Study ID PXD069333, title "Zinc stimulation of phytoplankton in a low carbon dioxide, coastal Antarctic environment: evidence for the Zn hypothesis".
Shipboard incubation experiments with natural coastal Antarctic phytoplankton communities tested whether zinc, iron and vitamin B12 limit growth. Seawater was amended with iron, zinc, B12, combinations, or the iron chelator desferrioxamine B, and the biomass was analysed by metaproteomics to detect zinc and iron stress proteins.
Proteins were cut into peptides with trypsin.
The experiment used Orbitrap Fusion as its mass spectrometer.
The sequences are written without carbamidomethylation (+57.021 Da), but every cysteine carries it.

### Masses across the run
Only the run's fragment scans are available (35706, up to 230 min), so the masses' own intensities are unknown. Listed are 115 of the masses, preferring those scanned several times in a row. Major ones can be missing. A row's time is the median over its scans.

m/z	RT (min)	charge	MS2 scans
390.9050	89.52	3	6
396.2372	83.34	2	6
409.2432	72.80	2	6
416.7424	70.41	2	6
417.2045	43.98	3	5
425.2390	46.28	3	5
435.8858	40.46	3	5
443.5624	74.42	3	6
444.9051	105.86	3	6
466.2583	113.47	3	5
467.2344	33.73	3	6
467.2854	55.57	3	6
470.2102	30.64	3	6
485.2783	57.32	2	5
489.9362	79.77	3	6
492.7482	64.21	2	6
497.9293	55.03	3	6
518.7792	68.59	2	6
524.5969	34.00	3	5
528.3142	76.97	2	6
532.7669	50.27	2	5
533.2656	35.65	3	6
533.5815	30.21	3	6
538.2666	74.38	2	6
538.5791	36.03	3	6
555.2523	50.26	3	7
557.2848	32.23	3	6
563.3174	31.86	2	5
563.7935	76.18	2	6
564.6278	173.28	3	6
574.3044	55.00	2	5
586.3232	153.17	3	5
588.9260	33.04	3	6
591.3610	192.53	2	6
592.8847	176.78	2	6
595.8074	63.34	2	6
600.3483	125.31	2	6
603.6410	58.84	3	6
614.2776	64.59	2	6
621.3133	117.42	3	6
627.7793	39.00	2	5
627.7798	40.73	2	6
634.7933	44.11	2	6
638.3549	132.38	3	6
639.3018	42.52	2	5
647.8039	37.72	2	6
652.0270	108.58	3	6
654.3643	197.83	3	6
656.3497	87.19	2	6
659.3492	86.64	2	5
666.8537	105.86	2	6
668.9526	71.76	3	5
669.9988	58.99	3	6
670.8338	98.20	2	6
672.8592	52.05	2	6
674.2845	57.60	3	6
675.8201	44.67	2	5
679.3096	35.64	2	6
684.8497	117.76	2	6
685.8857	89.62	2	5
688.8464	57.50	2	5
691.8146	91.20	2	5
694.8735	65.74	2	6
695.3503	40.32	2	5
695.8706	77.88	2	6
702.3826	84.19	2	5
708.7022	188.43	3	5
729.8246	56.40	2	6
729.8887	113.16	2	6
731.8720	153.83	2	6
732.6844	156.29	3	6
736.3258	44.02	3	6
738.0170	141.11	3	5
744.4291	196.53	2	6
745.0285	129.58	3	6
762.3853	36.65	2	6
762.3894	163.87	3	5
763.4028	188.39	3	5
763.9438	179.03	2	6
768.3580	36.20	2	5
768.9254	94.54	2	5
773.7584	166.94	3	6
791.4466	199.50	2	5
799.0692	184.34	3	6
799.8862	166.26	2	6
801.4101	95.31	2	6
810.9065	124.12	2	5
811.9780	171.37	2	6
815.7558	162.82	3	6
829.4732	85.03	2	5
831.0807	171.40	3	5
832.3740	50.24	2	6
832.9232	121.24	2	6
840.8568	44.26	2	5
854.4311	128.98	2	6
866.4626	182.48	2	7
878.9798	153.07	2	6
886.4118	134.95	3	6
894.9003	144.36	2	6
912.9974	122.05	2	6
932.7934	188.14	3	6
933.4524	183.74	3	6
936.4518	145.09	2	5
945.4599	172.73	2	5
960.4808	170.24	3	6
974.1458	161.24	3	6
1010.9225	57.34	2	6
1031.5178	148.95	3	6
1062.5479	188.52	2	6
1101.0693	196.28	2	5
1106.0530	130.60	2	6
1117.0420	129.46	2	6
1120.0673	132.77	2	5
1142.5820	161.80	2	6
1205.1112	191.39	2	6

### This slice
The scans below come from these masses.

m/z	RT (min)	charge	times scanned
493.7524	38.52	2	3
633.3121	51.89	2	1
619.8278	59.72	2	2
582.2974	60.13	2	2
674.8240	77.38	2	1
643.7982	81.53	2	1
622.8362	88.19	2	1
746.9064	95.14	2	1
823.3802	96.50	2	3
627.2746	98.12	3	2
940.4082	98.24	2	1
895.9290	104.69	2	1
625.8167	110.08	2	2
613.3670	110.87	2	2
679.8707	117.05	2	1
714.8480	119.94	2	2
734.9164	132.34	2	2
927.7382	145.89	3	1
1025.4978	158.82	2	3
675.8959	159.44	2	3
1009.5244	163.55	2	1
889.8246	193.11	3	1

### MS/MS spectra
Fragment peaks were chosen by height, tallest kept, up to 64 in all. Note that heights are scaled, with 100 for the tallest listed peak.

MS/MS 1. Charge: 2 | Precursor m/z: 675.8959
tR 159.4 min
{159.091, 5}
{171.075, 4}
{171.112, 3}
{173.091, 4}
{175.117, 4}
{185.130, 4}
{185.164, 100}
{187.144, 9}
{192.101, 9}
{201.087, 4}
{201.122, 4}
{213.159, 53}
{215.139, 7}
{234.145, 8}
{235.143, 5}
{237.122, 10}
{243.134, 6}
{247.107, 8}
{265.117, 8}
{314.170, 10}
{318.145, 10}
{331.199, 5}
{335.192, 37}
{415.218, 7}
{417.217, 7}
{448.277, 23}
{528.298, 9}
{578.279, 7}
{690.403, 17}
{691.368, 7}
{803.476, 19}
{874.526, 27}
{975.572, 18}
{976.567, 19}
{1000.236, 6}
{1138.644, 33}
Fragment assignments:
ion	m/z
y2 +SK	234.145
y3 +T	335.192
y4 +I	448.277
y6 +EI	690.403
y7 +L	803.476
y8 +A	874.526
y9 +T	975.572
y10 +Y	1138.644
b2 +IV	213.159
a2	185.164
int. TA	173.091
int. AL	185.130
int. IT-CO	187.144
int. IT	215.139
int. YT-CO	237.122
int. LE	243.134
int. YT-H2O	247.107
int. YT	265.117
int. ALE	314.170
int. TALE	415.218
y9 isotope	976.567
Putative peptide: IVYTALEIITSK (99%)

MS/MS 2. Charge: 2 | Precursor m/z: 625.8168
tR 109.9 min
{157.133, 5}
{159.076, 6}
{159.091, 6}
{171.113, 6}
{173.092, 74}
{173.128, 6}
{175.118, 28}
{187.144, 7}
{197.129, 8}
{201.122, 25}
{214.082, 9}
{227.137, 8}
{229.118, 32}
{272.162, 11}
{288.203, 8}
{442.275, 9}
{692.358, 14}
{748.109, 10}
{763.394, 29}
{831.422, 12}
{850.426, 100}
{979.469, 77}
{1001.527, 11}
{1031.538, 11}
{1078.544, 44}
Fragment assignments:
ion	m/z
y1 +R	175.118
y2 +L	288.203
y5 +CMI	692.358
y6 +A	763.394
y7 +S	850.426
y8 +E	979.469
y9 +V	1078.544
b2 +TA	173.092
b3 +V	272.162
int. SA	159.076
int. AV	171.113
int. VE-CO	201.122
int. VE	229.118
Putative peptide: TAVESACMILR (99%)

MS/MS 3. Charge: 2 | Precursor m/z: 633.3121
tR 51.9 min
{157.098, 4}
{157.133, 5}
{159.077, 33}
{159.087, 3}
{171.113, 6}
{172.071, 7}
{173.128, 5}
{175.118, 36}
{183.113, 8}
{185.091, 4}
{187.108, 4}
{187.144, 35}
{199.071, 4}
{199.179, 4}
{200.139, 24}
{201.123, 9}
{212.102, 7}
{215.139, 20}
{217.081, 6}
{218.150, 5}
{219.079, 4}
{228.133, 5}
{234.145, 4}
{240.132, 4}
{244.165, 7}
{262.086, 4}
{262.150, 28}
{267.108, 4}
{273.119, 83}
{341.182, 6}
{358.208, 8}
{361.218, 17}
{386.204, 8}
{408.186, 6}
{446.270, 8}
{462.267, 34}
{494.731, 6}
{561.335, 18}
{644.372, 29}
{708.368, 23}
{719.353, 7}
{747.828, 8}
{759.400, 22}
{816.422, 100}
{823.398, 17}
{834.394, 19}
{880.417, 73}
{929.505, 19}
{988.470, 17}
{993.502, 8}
Fragment assignments:
ion	m/z
y1 +R	175.118
y2 +S	262.150
y3 +V	361.218
y4 +T	462.267
y5 +V	561.335
y6 +M[+15.9949]	708.368
y7 +D	823.398
y8 +G	880.417
y9 +L	993.502
b2 +TG	159.077
b3 +N	273.119
b4 +L	386.204
y6-CH4SO	644.372
y7-CH4SO	759.400
y8-CH4SO	816.422
y9-CH4SO	929.505
a4	358.208
int. LG	171.113
int. GN	172.071
int. VT-CO	173.128
int. VT-H2O	183.113
int. VS	187.108
int. NL-CO	200.139
int. VT	201.123
int. NL	228.133
Putative peptide: TGNLGDM[+15.9949]VTVSR (99%)

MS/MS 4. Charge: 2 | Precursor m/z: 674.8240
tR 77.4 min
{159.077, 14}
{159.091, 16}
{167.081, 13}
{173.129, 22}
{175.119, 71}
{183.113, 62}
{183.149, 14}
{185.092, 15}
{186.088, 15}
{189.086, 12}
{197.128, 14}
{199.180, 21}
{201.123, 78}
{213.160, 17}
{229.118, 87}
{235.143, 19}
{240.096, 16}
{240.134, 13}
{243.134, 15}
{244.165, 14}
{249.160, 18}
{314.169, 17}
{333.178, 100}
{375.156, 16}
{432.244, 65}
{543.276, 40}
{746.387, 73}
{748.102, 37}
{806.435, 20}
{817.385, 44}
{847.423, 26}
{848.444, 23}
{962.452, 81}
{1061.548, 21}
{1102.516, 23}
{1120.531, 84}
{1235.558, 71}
Fragment assignments:
ion	m/z
y3 +GEK	333.178
y4 +V	432.244
y6 +WQ	746.387
y7 +T	847.423
y8 +D	962.452
y10 +GT	1120.531
y11 +D	1235.558
b2 +ID	229.118
y5-NH3	543.276
y10-H2O	1102.516
a2	201.123
int. GT	159.077
immonium W	159.091
Putative peptide: IDGTDTWQVGEK (98%)

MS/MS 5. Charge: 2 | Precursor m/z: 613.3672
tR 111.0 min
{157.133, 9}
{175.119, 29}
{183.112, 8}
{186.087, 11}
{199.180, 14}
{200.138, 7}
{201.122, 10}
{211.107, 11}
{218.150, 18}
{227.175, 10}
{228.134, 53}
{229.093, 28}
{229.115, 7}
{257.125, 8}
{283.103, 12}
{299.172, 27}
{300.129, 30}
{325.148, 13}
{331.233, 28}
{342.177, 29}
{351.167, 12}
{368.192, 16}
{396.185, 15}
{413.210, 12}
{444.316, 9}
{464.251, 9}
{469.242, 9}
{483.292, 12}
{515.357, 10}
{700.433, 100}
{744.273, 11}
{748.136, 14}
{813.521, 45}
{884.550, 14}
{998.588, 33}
Fragment assignments:
ion	m/z
y2 +AK	218.150
y3 +L	331.233
y4 +L	444.316
y5 +A	515.357
y7 +GQ	700.433
y8 +I	813.521
y9 +A	884.550
y10 +N	998.588
b2 +IN	228.134
b3 +N	342.177
b4 +A	413.210
y2-NH3	201.122
b2-NH3	211.107
b3-NH3	325.148
b4-NH3	396.185
a2	200.138
int. NA	186.087
int. LL-CO	199.180
int. LL	227.175
int. NN	229.093
int. GQA	257.125
int. NAI	299.172
int. NNA	300.129
Putative peptide: INNAIGQALLAK (45%); alternatively INNALGQALLAK (45%)

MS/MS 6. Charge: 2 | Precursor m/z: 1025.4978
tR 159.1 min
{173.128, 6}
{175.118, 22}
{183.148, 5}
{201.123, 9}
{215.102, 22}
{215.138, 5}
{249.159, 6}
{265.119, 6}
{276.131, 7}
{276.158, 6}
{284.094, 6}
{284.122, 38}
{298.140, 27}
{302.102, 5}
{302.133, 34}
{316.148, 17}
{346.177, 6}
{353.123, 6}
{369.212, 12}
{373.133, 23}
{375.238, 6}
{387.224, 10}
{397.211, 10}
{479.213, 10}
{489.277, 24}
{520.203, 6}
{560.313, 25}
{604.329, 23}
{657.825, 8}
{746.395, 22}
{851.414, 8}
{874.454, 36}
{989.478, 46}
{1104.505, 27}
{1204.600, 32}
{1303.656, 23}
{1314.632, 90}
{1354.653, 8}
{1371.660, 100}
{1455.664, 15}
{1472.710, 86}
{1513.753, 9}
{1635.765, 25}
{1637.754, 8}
Fragment assignments:
ion	m/z
y1 +R	175.118
y3 +SI	375.238
y4 +N	489.277
y5 +A	560.313
y6 +W	746.395
y7 +Q	874.454
y8 +D	989.478
y9 +D	1104.505
y11 +PL	1314.632
y11++	657.825
y12 +G	1371.660
y13 +T	1472.710
y14 +Y	1635.765
b2 +VD	215.102
b3 +S	302.133
b3-H2O	284.122
b4-H2O	397.211
int. SL-CO	173.128
int. SL	201.123
int. YT	265.119
int. DSL-H2O	298.140
int. DSL	316.148
int. TGPL	369.212
int. DSLY	479.213
Putative peptide: VDSLYTGPLDDQWANSIR (99%)

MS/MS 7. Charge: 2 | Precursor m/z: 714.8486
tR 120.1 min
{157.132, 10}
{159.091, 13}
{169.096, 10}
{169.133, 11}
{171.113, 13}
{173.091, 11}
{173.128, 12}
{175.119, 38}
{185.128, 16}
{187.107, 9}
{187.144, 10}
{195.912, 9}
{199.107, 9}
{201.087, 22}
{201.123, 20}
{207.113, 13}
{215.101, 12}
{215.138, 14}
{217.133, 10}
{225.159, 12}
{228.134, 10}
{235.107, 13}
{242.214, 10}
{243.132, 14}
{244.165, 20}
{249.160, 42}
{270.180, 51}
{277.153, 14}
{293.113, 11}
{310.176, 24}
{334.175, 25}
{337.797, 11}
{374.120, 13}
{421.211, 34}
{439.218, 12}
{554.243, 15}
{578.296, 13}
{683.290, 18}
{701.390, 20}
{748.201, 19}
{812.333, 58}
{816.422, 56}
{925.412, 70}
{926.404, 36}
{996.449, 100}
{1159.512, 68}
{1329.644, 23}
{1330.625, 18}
Fragment assignments: no assignments
Putative peptide: unidentified

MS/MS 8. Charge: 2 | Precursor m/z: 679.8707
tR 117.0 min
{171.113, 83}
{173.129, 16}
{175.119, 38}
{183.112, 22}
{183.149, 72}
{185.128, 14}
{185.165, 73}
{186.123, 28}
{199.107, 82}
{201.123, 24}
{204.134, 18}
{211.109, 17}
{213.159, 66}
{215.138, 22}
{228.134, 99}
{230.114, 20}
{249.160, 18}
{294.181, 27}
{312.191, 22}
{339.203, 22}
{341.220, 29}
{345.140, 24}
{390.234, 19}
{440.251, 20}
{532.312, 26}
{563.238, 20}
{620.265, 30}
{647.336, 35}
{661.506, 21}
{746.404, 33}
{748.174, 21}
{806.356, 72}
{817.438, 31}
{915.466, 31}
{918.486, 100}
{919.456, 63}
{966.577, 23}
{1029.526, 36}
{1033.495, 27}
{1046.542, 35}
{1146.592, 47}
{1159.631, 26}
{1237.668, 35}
Fragment assignments:
ion	m/z
y4	390.234
y6 +AA	532.312
y7 +D	647.336
y8 +V	746.404
y9 +A	817.438
y10 +T	918.486
y11 +Q	1046.542
y12 +L	1159.631
b2 +TP	199.107
b3 +L	312.191
b4 +Q	440.251
y11-NH3	1029.526
b3-H2O	294.181
a2	171.113
int. PLQ	339.203
Putative peptide: TPLQTAVDAAGSVK at M+1 (99%)

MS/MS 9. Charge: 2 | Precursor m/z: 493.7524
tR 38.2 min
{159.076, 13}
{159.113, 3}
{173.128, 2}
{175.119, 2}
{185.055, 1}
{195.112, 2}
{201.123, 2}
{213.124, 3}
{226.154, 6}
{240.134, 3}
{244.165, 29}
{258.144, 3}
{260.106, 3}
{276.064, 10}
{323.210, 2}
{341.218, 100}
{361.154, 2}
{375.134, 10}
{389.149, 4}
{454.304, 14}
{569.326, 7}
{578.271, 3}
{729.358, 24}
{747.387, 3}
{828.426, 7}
Fragment assignments:
ion	m/z
y2 +PK	244.165
y3 +P	341.218
y4 +I	454.304
y5 +D	569.326
y6 +C	729.358
y7 +V	828.426
b2 +AS	159.076
b3 +V	258.144
y2-H2O	226.154
y3-H2O	323.210
b3-H2O	240.134
int. PP	195.112
int. VC	260.106
int. CD	276.064
int. VCD	375.134
int. CDI	389.149
Putative peptide: ASVCDIPPK (99%)

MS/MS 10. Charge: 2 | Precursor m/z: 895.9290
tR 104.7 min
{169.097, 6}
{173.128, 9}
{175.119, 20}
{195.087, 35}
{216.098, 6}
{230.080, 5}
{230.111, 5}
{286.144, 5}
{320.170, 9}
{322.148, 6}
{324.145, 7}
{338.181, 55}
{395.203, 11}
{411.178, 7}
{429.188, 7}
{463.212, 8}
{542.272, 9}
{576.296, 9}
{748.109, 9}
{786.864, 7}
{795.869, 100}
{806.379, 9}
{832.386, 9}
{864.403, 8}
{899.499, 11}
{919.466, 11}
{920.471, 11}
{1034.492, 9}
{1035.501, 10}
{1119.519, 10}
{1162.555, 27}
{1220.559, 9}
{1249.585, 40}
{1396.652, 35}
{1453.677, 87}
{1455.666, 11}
Fragment assignments:
ion	m/z
y1 +R	175.119
y3 +CQ	463.212
y4 +I	576.296
y6 +TE	806.379
y7 +L	919.466
y8 +D	1034.492
y10 +GA	1162.555
y11 +S	1249.585
y12 +F	1396.652
y13 +G	1453.677
y14++ +H	795.869
b3 +TVH	338.181
b4 +G	395.203
b5 +F	542.272
y14-H2O++	786.864
b3-H2O	320.170
a2	173.128
int. HG	195.087
int. SGA	216.098
int. HGFS	429.188
y7 isotope	920.471
y8 isotope	1035.501
Putative peptide: TVHGFSGADLTEICQR (99%)

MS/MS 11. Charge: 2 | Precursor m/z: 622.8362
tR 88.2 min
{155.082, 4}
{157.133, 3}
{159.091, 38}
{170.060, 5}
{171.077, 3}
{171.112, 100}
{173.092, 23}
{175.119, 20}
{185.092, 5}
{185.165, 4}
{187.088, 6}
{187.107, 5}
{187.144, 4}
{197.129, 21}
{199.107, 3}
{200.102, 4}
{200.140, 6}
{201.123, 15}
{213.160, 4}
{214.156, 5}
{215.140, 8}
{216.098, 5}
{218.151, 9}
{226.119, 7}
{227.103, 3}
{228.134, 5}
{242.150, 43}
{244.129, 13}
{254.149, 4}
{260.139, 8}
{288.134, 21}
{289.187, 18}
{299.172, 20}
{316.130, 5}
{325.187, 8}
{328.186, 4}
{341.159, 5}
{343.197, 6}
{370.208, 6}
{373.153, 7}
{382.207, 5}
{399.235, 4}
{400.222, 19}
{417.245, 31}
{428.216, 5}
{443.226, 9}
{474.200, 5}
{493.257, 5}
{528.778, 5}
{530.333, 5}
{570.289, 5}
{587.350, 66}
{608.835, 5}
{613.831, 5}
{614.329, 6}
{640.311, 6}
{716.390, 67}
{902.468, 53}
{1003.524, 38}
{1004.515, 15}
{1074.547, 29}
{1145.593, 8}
Fragment assignments:
ion	m/z
y2 +AK	218.151
y3 +A	289.187
y4 +Q	417.245
y5 +I	530.333
y6 +G	587.350
y7 +E	716.390
y8 +W	902.468
y9 +T	1003.524
y10 +A	1074.547
b2 +LG	171.112
b3 +A	242.150
b4 +T	343.197
y2-H2O	200.140
y2-NH3	201.123
y4-H2O	399.235
y4-NH3	400.222
y8-NH3++	443.226
y9-H2O++	493.257
y10-H2O++	528.778
b4-H2O	325.187
b6-H2O	640.311
a3	214.156
prec-H2O++	613.831
prec-NH3++	614.329
int. AT-H2O	155.082
int. AT	173.092
int. QA	200.102
int. TW-CO	260.139
int. TW	288.134
int. GIQ	299.172
int. WE	316.130
int. GIQA	370.208
int. WEG	373.153
int. EGIQ	428.216
int. TWEG	474.200
immonium W	159.091
Putative peptide: LGATWEGIQAAK (70%); alternatively LAGTWEGIQAAK (5%)

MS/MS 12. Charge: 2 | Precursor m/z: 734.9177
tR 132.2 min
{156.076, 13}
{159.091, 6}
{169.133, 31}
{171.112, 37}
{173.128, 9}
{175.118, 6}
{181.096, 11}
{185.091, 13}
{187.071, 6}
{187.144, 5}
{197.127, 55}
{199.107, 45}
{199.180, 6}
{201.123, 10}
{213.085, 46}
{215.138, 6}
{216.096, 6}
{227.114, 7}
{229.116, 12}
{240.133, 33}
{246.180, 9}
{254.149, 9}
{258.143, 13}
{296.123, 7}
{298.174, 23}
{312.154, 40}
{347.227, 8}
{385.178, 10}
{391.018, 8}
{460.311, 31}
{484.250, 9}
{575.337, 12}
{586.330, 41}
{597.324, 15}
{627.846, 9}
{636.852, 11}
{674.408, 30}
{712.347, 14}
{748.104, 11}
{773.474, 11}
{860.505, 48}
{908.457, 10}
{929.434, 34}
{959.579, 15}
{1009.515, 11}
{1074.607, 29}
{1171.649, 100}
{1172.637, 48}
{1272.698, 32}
Fragment assignments:
ion	m/z
y2 +VK	246.180
y3 +T	347.227
y4 +L	460.311
y5 +D	575.337
y6 +V	674.408
y7 +V	773.474
y8 +S	860.505
y9 +V	959.579
y10 +D	1074.607
y11 +P	1171.649
y11++	586.330
y12 +T	1272.698
y12++	636.852
b2 +VP	197.127
b3 +T	298.174
b10	1009.515
y12-H2O++	627.846
a2	169.133
int. PT-CO	171.112
int. TV-CO	173.128
int. PT-H2O	181.096
int. PD-CO	185.091
int. LT-CO	187.144
int. PT	199.107
int. TV	201.123
int. PD	213.085
int. LT	215.138
int. DL	229.116
int. PDV	312.154
int. PDVSVV	597.324
Putative peptide: VPTPDVSVVDLTVK (99%)

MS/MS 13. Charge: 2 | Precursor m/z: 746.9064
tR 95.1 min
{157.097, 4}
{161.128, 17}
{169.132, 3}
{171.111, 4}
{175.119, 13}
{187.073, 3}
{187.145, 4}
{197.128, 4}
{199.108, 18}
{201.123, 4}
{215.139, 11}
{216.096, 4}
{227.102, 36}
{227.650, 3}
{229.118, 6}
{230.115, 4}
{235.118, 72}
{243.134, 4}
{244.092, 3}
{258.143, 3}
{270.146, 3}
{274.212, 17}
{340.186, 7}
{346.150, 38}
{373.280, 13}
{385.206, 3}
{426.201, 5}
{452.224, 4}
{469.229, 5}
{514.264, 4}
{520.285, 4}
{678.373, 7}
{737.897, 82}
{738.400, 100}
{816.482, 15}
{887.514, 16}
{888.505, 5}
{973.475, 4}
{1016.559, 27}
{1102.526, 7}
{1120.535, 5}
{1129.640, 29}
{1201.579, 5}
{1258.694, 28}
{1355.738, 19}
Fragment assignments: no assignments
Putative peptide: no confident match

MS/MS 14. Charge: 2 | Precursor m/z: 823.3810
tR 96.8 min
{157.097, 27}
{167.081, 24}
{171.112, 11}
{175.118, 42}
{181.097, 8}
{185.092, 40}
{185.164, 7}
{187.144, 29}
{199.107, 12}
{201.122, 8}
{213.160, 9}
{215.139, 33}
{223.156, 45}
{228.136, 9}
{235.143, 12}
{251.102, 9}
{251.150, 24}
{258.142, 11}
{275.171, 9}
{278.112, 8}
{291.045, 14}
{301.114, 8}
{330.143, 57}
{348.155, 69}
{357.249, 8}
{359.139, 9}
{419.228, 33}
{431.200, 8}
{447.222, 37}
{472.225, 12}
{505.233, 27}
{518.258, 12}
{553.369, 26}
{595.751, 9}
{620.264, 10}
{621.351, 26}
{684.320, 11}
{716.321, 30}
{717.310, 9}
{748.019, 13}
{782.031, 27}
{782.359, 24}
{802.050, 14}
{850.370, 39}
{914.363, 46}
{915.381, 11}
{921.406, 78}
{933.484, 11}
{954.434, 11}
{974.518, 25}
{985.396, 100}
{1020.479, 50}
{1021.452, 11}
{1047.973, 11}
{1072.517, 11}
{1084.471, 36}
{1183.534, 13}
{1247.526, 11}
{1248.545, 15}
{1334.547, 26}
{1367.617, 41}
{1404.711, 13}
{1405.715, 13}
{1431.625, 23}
Fragment assignments:
ion	m/z
y1 +R	175.118
y7	914.363
y8 +A	985.396
y9 +V	1084.471
y10 +Y	1247.526
y11 +S	1334.547
y12 +P	1431.625
y12++	716.321
b2 +IT	215.139
a2	187.144
int. ENG	301.114
int. PSY-H2O	330.143
int. PSY	348.155
int. PSYV	447.222
int. PSYVA	518.258
Putative peptide: ITPSYVAFM[+31.9898]ENGER (85%)

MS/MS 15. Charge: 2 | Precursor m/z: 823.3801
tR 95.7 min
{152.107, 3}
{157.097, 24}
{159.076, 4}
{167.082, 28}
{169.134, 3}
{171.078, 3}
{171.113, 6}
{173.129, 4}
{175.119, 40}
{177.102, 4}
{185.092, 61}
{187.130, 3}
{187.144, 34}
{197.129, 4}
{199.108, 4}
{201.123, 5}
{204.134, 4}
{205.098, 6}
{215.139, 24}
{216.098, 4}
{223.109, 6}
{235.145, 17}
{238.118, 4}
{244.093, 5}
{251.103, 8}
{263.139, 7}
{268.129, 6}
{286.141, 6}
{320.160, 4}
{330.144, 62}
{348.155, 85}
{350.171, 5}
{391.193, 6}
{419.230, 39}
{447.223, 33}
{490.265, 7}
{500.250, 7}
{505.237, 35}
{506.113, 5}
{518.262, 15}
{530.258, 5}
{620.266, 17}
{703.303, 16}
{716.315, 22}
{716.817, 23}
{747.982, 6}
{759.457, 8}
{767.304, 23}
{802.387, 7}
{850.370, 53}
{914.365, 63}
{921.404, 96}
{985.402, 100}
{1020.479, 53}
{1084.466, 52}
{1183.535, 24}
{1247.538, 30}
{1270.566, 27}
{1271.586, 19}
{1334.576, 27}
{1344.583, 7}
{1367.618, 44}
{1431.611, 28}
Same precursor as scan 14. Shared peaks include scan 14's y1, y7, y8, y9, y10, y11, y12 and y12++.
Fragment assignments:
ion	m/z
y1 +R	175.119
y6	767.304
y7 +F	914.365
y8 +A	985.402
y9 +V	1084.466
y10 +Y	1247.538
y11 +S	1334.576
y12 +P	1431.611
y12++	716.315
b2 +IT	215.139
b2-H2O	197.129
a2	187.144
int. TPS-H2O	268.129
int. TPS	286.141
int. PSY-H2O	330.144
int. PSY	348.155
int. SYV	350.171
int. PSYV	447.223
int. PSYVA	518.262
y12++ isotope	716.817
Putative peptide: ITPSYVAFM[+31.9898]ENGER (90%)

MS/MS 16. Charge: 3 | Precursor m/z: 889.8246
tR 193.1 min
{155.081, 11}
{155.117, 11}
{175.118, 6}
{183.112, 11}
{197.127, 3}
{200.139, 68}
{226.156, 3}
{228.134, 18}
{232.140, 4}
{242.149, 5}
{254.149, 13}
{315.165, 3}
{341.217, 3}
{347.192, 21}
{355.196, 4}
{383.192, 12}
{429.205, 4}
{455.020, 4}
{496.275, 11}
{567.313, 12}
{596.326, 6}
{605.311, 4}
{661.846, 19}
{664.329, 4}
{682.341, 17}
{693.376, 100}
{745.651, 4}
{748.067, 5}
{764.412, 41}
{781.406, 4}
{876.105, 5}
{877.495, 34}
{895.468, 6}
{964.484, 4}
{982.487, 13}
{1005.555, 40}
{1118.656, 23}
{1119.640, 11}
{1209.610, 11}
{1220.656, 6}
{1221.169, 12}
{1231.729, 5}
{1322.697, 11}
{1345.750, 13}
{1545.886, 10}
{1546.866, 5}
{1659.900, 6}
Fragment assignments:
ion	m/z
y1 +R	175.118
y2 +G	232.140
y6	596.326
y7 +P	693.376
y7++	347.192
y8 +A	764.412
y9 +L	877.495
y10 +Q	1005.555
y11 +L	1118.656
y12 +L	1231.729
y13 +N	1345.750
y15 +SL	1545.886
y16 +N	1659.900
y24++	1220.656
b2 +NI	228.134
b12	1209.610
b13 +L	1322.697
a2	200.139
int. PG	155.081
int. LQ	242.149
int. PGV	254.149
int. NSL	315.165
int. LNL	341.217
int. PGVE	383.192
int. NSLN	429.205
int. PGVEL	496.275
int. PGVELA	567.313
Putative peptide: NIPGVELAN[+0.9840]VNSLNLLQLAPGGHLGR (50%); alternatively NIPGVELANVN[+0.9840]SLNLLQLAPGGHLGR (15%)

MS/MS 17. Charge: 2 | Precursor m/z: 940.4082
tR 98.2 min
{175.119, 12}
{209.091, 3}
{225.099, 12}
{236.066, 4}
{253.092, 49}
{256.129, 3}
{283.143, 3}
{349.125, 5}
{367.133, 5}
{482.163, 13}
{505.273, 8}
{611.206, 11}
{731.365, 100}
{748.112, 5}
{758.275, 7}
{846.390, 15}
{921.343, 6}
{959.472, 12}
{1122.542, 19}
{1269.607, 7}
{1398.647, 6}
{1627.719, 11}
Fragment assignments:
ion	m/z
y1 +R	175.119
y5	505.273
y7 +PE	731.365
y8 +D	846.390
y9 +I	959.472
y10 +Y	1122.542
y11 +F	1269.607
y12 +E	1398.647
y14 +ND	1627.719
b2 +DH	253.092
b3 +N	367.133
b4 +D	482.163
b5 +E	611.206
b6 +F	758.275
b7 +Y	921.343
b3-H2O	349.125
a2	225.099
Putative peptide: DHNDEFYIDPETGATR (99%)

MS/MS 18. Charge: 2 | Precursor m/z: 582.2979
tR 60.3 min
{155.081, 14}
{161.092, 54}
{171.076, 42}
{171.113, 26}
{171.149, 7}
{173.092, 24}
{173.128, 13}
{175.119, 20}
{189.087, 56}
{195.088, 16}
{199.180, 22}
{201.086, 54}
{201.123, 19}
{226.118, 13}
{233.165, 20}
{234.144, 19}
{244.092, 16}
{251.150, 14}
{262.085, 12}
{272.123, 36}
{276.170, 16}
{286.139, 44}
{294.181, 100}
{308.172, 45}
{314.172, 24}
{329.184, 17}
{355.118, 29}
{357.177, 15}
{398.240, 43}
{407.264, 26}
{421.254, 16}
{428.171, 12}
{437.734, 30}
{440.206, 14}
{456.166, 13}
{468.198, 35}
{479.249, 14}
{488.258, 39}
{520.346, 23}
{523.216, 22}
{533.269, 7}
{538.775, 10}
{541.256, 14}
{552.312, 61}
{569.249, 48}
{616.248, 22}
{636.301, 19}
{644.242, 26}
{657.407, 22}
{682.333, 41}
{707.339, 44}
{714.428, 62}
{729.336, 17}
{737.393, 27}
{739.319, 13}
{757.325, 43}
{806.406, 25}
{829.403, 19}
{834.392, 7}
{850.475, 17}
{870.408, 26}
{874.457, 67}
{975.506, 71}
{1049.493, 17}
Fragment assignments:
ion	m/z
y2 +FK	294.181
y3 +I	407.264
y4 +L	520.346
y5 +H	657.407
y6 +G	714.428
y7 +C	874.457
y7++	437.734
y8 +T	975.506
y8++	488.258
y9++ +T	538.775
b2 +ST	189.087
b6	644.242
b7 +L	757.325
b8 +I	870.408
y2-H2O	276.170
y8-H2O++	479.249
b2-H2O	171.076
b3-H2O	272.123
b7-H2O	739.319
a2	161.092
a6	616.248
a7	729.336
int. GH	195.088
int. HL	251.150
int. TC	262.085
int. GHL	308.172
int. CGH	355.118
int. GHLI	421.254
int. TCGH	456.166
int. CGHL	468.198
Putative peptide: STTCGHLIFK (99%)
Probable second peptide in the scan: AELIANPGPPGK, charge 2, m/z 582.33; its peaks: b2 201.086, b3 314.172, y4 398.240, y6 552.312, y8 737.393, y9 850.475

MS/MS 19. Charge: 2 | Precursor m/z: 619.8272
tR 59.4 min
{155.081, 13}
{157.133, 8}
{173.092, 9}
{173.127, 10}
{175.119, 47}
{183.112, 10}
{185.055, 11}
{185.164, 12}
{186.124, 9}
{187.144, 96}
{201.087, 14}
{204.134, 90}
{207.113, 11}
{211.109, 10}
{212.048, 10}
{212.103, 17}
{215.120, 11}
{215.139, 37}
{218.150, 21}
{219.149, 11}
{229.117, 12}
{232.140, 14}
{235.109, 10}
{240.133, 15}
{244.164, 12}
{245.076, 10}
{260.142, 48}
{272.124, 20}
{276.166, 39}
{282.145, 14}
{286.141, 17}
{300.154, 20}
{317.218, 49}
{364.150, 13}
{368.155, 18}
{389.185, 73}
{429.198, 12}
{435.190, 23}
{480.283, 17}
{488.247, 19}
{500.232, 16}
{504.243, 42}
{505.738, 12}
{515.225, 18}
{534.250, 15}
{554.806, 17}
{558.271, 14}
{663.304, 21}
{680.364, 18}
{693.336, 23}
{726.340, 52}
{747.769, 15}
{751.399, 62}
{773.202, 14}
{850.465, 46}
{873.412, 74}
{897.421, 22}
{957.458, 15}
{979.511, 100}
Fragment assignments:
ion	m/z
y2 +GK	204.134
y3 +L	317.218
y4 +Y	480.283
y5++ +A	276.166
y6 +E	680.364
y7 +A	751.399
y8 +V	850.465
y9 +E	979.511
b2 +MK	260.142
b3 +E	389.185
b4 +V	488.247
y2-H2O	186.124
int. AEA	272.124
int. EVA-H2O	282.145
int. EVA	300.154
int. EAY	364.150
int. EVAE	429.198
int. AEAY	435.190
Putative peptide: MKEVAEAYLGK (75%)

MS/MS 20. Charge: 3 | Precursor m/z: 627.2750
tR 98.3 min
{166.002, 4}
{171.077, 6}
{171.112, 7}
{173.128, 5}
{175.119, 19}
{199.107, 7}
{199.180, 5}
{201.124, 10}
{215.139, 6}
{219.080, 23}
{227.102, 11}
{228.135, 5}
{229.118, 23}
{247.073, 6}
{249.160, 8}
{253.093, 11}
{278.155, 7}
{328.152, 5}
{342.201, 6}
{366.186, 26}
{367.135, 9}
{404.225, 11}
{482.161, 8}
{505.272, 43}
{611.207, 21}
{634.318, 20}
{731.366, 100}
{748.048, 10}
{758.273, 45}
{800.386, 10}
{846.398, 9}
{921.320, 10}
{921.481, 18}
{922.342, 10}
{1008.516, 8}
The same neutral mass as scan 17, in a different charge state and at about the same time. Shared peaks include scan 17's b3, b4, b5, b6, y1, y5, y7 and y8.
Fragment assignments:
ion	m/z
y1 +R	175.119
y4 +GAT	404.225
y5 +T	505.272
y6 +E	634.318
y7 +P	731.366
y7++	366.186
y8 +D	846.398
b2 +DH	253.093
b3 +N	367.135
b4 +D	482.161
b5 +E	611.207
b6 +F	758.273
int. PE-CO	199.107
int. ID-CO	201.124
int. PE	227.102
int. ID	229.118
int. PET	328.152
Putative peptide: DHNDEFYIDPETGATR (99%)

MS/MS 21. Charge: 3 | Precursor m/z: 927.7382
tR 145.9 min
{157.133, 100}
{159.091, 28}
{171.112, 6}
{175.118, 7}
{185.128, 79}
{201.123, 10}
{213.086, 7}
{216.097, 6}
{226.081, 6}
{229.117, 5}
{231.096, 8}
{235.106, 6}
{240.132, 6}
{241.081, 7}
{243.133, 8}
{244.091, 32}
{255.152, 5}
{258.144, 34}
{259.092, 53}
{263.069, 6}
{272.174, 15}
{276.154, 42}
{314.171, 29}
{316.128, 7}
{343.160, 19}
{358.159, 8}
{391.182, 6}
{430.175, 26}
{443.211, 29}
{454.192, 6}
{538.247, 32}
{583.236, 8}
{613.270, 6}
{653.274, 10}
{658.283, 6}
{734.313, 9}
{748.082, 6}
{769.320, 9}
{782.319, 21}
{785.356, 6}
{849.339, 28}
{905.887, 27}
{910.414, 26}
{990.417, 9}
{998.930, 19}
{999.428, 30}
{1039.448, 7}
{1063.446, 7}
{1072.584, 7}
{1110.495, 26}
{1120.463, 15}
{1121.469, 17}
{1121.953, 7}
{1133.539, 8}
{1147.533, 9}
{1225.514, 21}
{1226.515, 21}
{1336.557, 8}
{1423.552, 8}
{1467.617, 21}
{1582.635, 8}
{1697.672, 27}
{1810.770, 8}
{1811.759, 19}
Fragment assignments:
ion	m/z
y2 +EK	276.154
y3 +D	391.182
y4 +F	538.247
y5 +D	653.274
y6 +E	782.319
y7 +K	910.414
y8 +E	1039.448
y9 +A	1110.495
y10 +D	1225.514
y10++	613.270
y12 +NQ	1467.617
y12++	734.313
y13 +D	1582.635
y14 +D	1697.672
y14++	849.339
y15 +L	1810.770
y15++	905.887
y16++ +W	998.930
y17++ +E	1063.446
y18++ +N	1120.463
b2 +AL	185.128
b3 +E	314.171
b4 +E	443.211
b7 +VNE	785.356
y2-H2O	258.144
y11-NH3	1336.557
y16-NH3++	990.417
a2	157.133
int. EV-CO	201.123
int. NE-CO	216.097
int. NE-H2O	226.081
int. EV	229.117
int. EE-CO	231.096
int. EE-H2O	241.081
int. LE	243.133
int. NE	244.091
int. EE	259.092
int. EW	316.128
int. EVN	343.160
int. EEV	358.159
immonium W	159.091
y16++ isotope	999.428
y10 isotope	1226.515
Putative peptide: ALEEVNEWLDDNQDAEKEDFDEK (99%)

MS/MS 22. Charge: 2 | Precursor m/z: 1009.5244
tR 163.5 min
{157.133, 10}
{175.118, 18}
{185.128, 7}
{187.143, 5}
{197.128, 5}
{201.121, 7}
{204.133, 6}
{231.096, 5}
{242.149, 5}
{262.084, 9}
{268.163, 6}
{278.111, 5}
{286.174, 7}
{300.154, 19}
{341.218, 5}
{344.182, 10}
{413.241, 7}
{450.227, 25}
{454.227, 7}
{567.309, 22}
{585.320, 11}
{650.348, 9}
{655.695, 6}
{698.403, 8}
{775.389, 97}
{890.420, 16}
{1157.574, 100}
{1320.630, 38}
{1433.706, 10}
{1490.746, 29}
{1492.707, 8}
Fragment assignments:
ion	m/z
y1 +R	175.118
y4 +STS	450.227
y7 +PLD	775.389
y8 +D	890.420
y11 +PAV	1157.574
y12 +Y	1320.630
y13 +I	1433.706
y14 +G	1490.746
b2 +AI	185.128
b3 +T	286.174
b6 +ELG	585.320
b7 +I	698.403
b3-H2O	268.163
b6-H2O	567.309
a2	157.133
int. TE	231.096
int. ELG	300.154
int. ITE	344.182
Putative peptide: AITELGIYPAVDPLDSTSR (75%)

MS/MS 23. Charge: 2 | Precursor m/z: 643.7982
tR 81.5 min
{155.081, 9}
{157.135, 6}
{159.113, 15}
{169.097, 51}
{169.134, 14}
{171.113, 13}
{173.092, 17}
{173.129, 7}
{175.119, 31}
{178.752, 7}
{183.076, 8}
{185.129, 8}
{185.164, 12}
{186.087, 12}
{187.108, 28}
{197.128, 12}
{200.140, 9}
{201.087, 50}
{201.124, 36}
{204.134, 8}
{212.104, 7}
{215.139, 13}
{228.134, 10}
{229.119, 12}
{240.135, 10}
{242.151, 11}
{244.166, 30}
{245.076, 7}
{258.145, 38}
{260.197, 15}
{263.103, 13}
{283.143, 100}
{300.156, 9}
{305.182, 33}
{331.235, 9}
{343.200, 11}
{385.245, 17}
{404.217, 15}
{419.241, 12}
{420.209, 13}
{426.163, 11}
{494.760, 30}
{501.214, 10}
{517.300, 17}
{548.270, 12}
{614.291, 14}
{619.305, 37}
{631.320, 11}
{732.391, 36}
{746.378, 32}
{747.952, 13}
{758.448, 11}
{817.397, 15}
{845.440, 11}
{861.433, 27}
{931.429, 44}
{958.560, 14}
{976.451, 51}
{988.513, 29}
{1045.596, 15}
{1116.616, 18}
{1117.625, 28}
Fragment assignments:
ion	m/z
y2 +GK	204.134
y3 +T	305.182
y4 +D	420.209
y5 +Q	548.270
y6 +A	619.305
y7 +I	732.391
y8 +E	861.433
y9 +D	976.451
b3 +YFD	426.163
y2-NH3	187.108
a2	283.143
Putative peptide: YFDEIAQDTGK (99%)

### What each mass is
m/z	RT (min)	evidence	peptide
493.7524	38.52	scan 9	ASVCDIPPK
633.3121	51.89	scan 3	TGNLGDM[+15.9949]VTVSR
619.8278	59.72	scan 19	MKEVAEAYLGK (uncertain)
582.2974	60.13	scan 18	STTCGHLIFK
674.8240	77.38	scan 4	IDGTDTWQVGEK
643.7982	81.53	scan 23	YFDEIAQDTGK
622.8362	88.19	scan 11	LGATWEGIQAAK (uncertain)
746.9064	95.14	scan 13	not assigned
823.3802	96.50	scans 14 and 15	ITPSYVAFM[+31.9898]ENGER
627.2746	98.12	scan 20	DHNDEFYIDPETGATR
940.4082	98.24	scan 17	DHNDEFYIDPETGATR
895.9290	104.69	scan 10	TVHGFSGADLTEICQR
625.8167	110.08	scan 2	TAVESACMILR
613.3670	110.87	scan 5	INNAIGQALLAK (I or L uncertain)
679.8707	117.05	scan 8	TPLQTAVDAAGSVK at M+1
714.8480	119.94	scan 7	not assigned
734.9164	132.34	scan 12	VPTPDVSVVDLTVK
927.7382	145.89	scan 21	ALEEVNEWLDDNQDAEKEDFDEK
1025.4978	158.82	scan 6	VDSLYTGPLDDQWANSIR
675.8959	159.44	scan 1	IVYTALEIITSK
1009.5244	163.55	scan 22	AITELGIYPAVDPLDSTSR (uncertain)
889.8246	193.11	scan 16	NIPGVELAN[+0.9840]VNSLNLLQLAPGGHLGR (only a guess)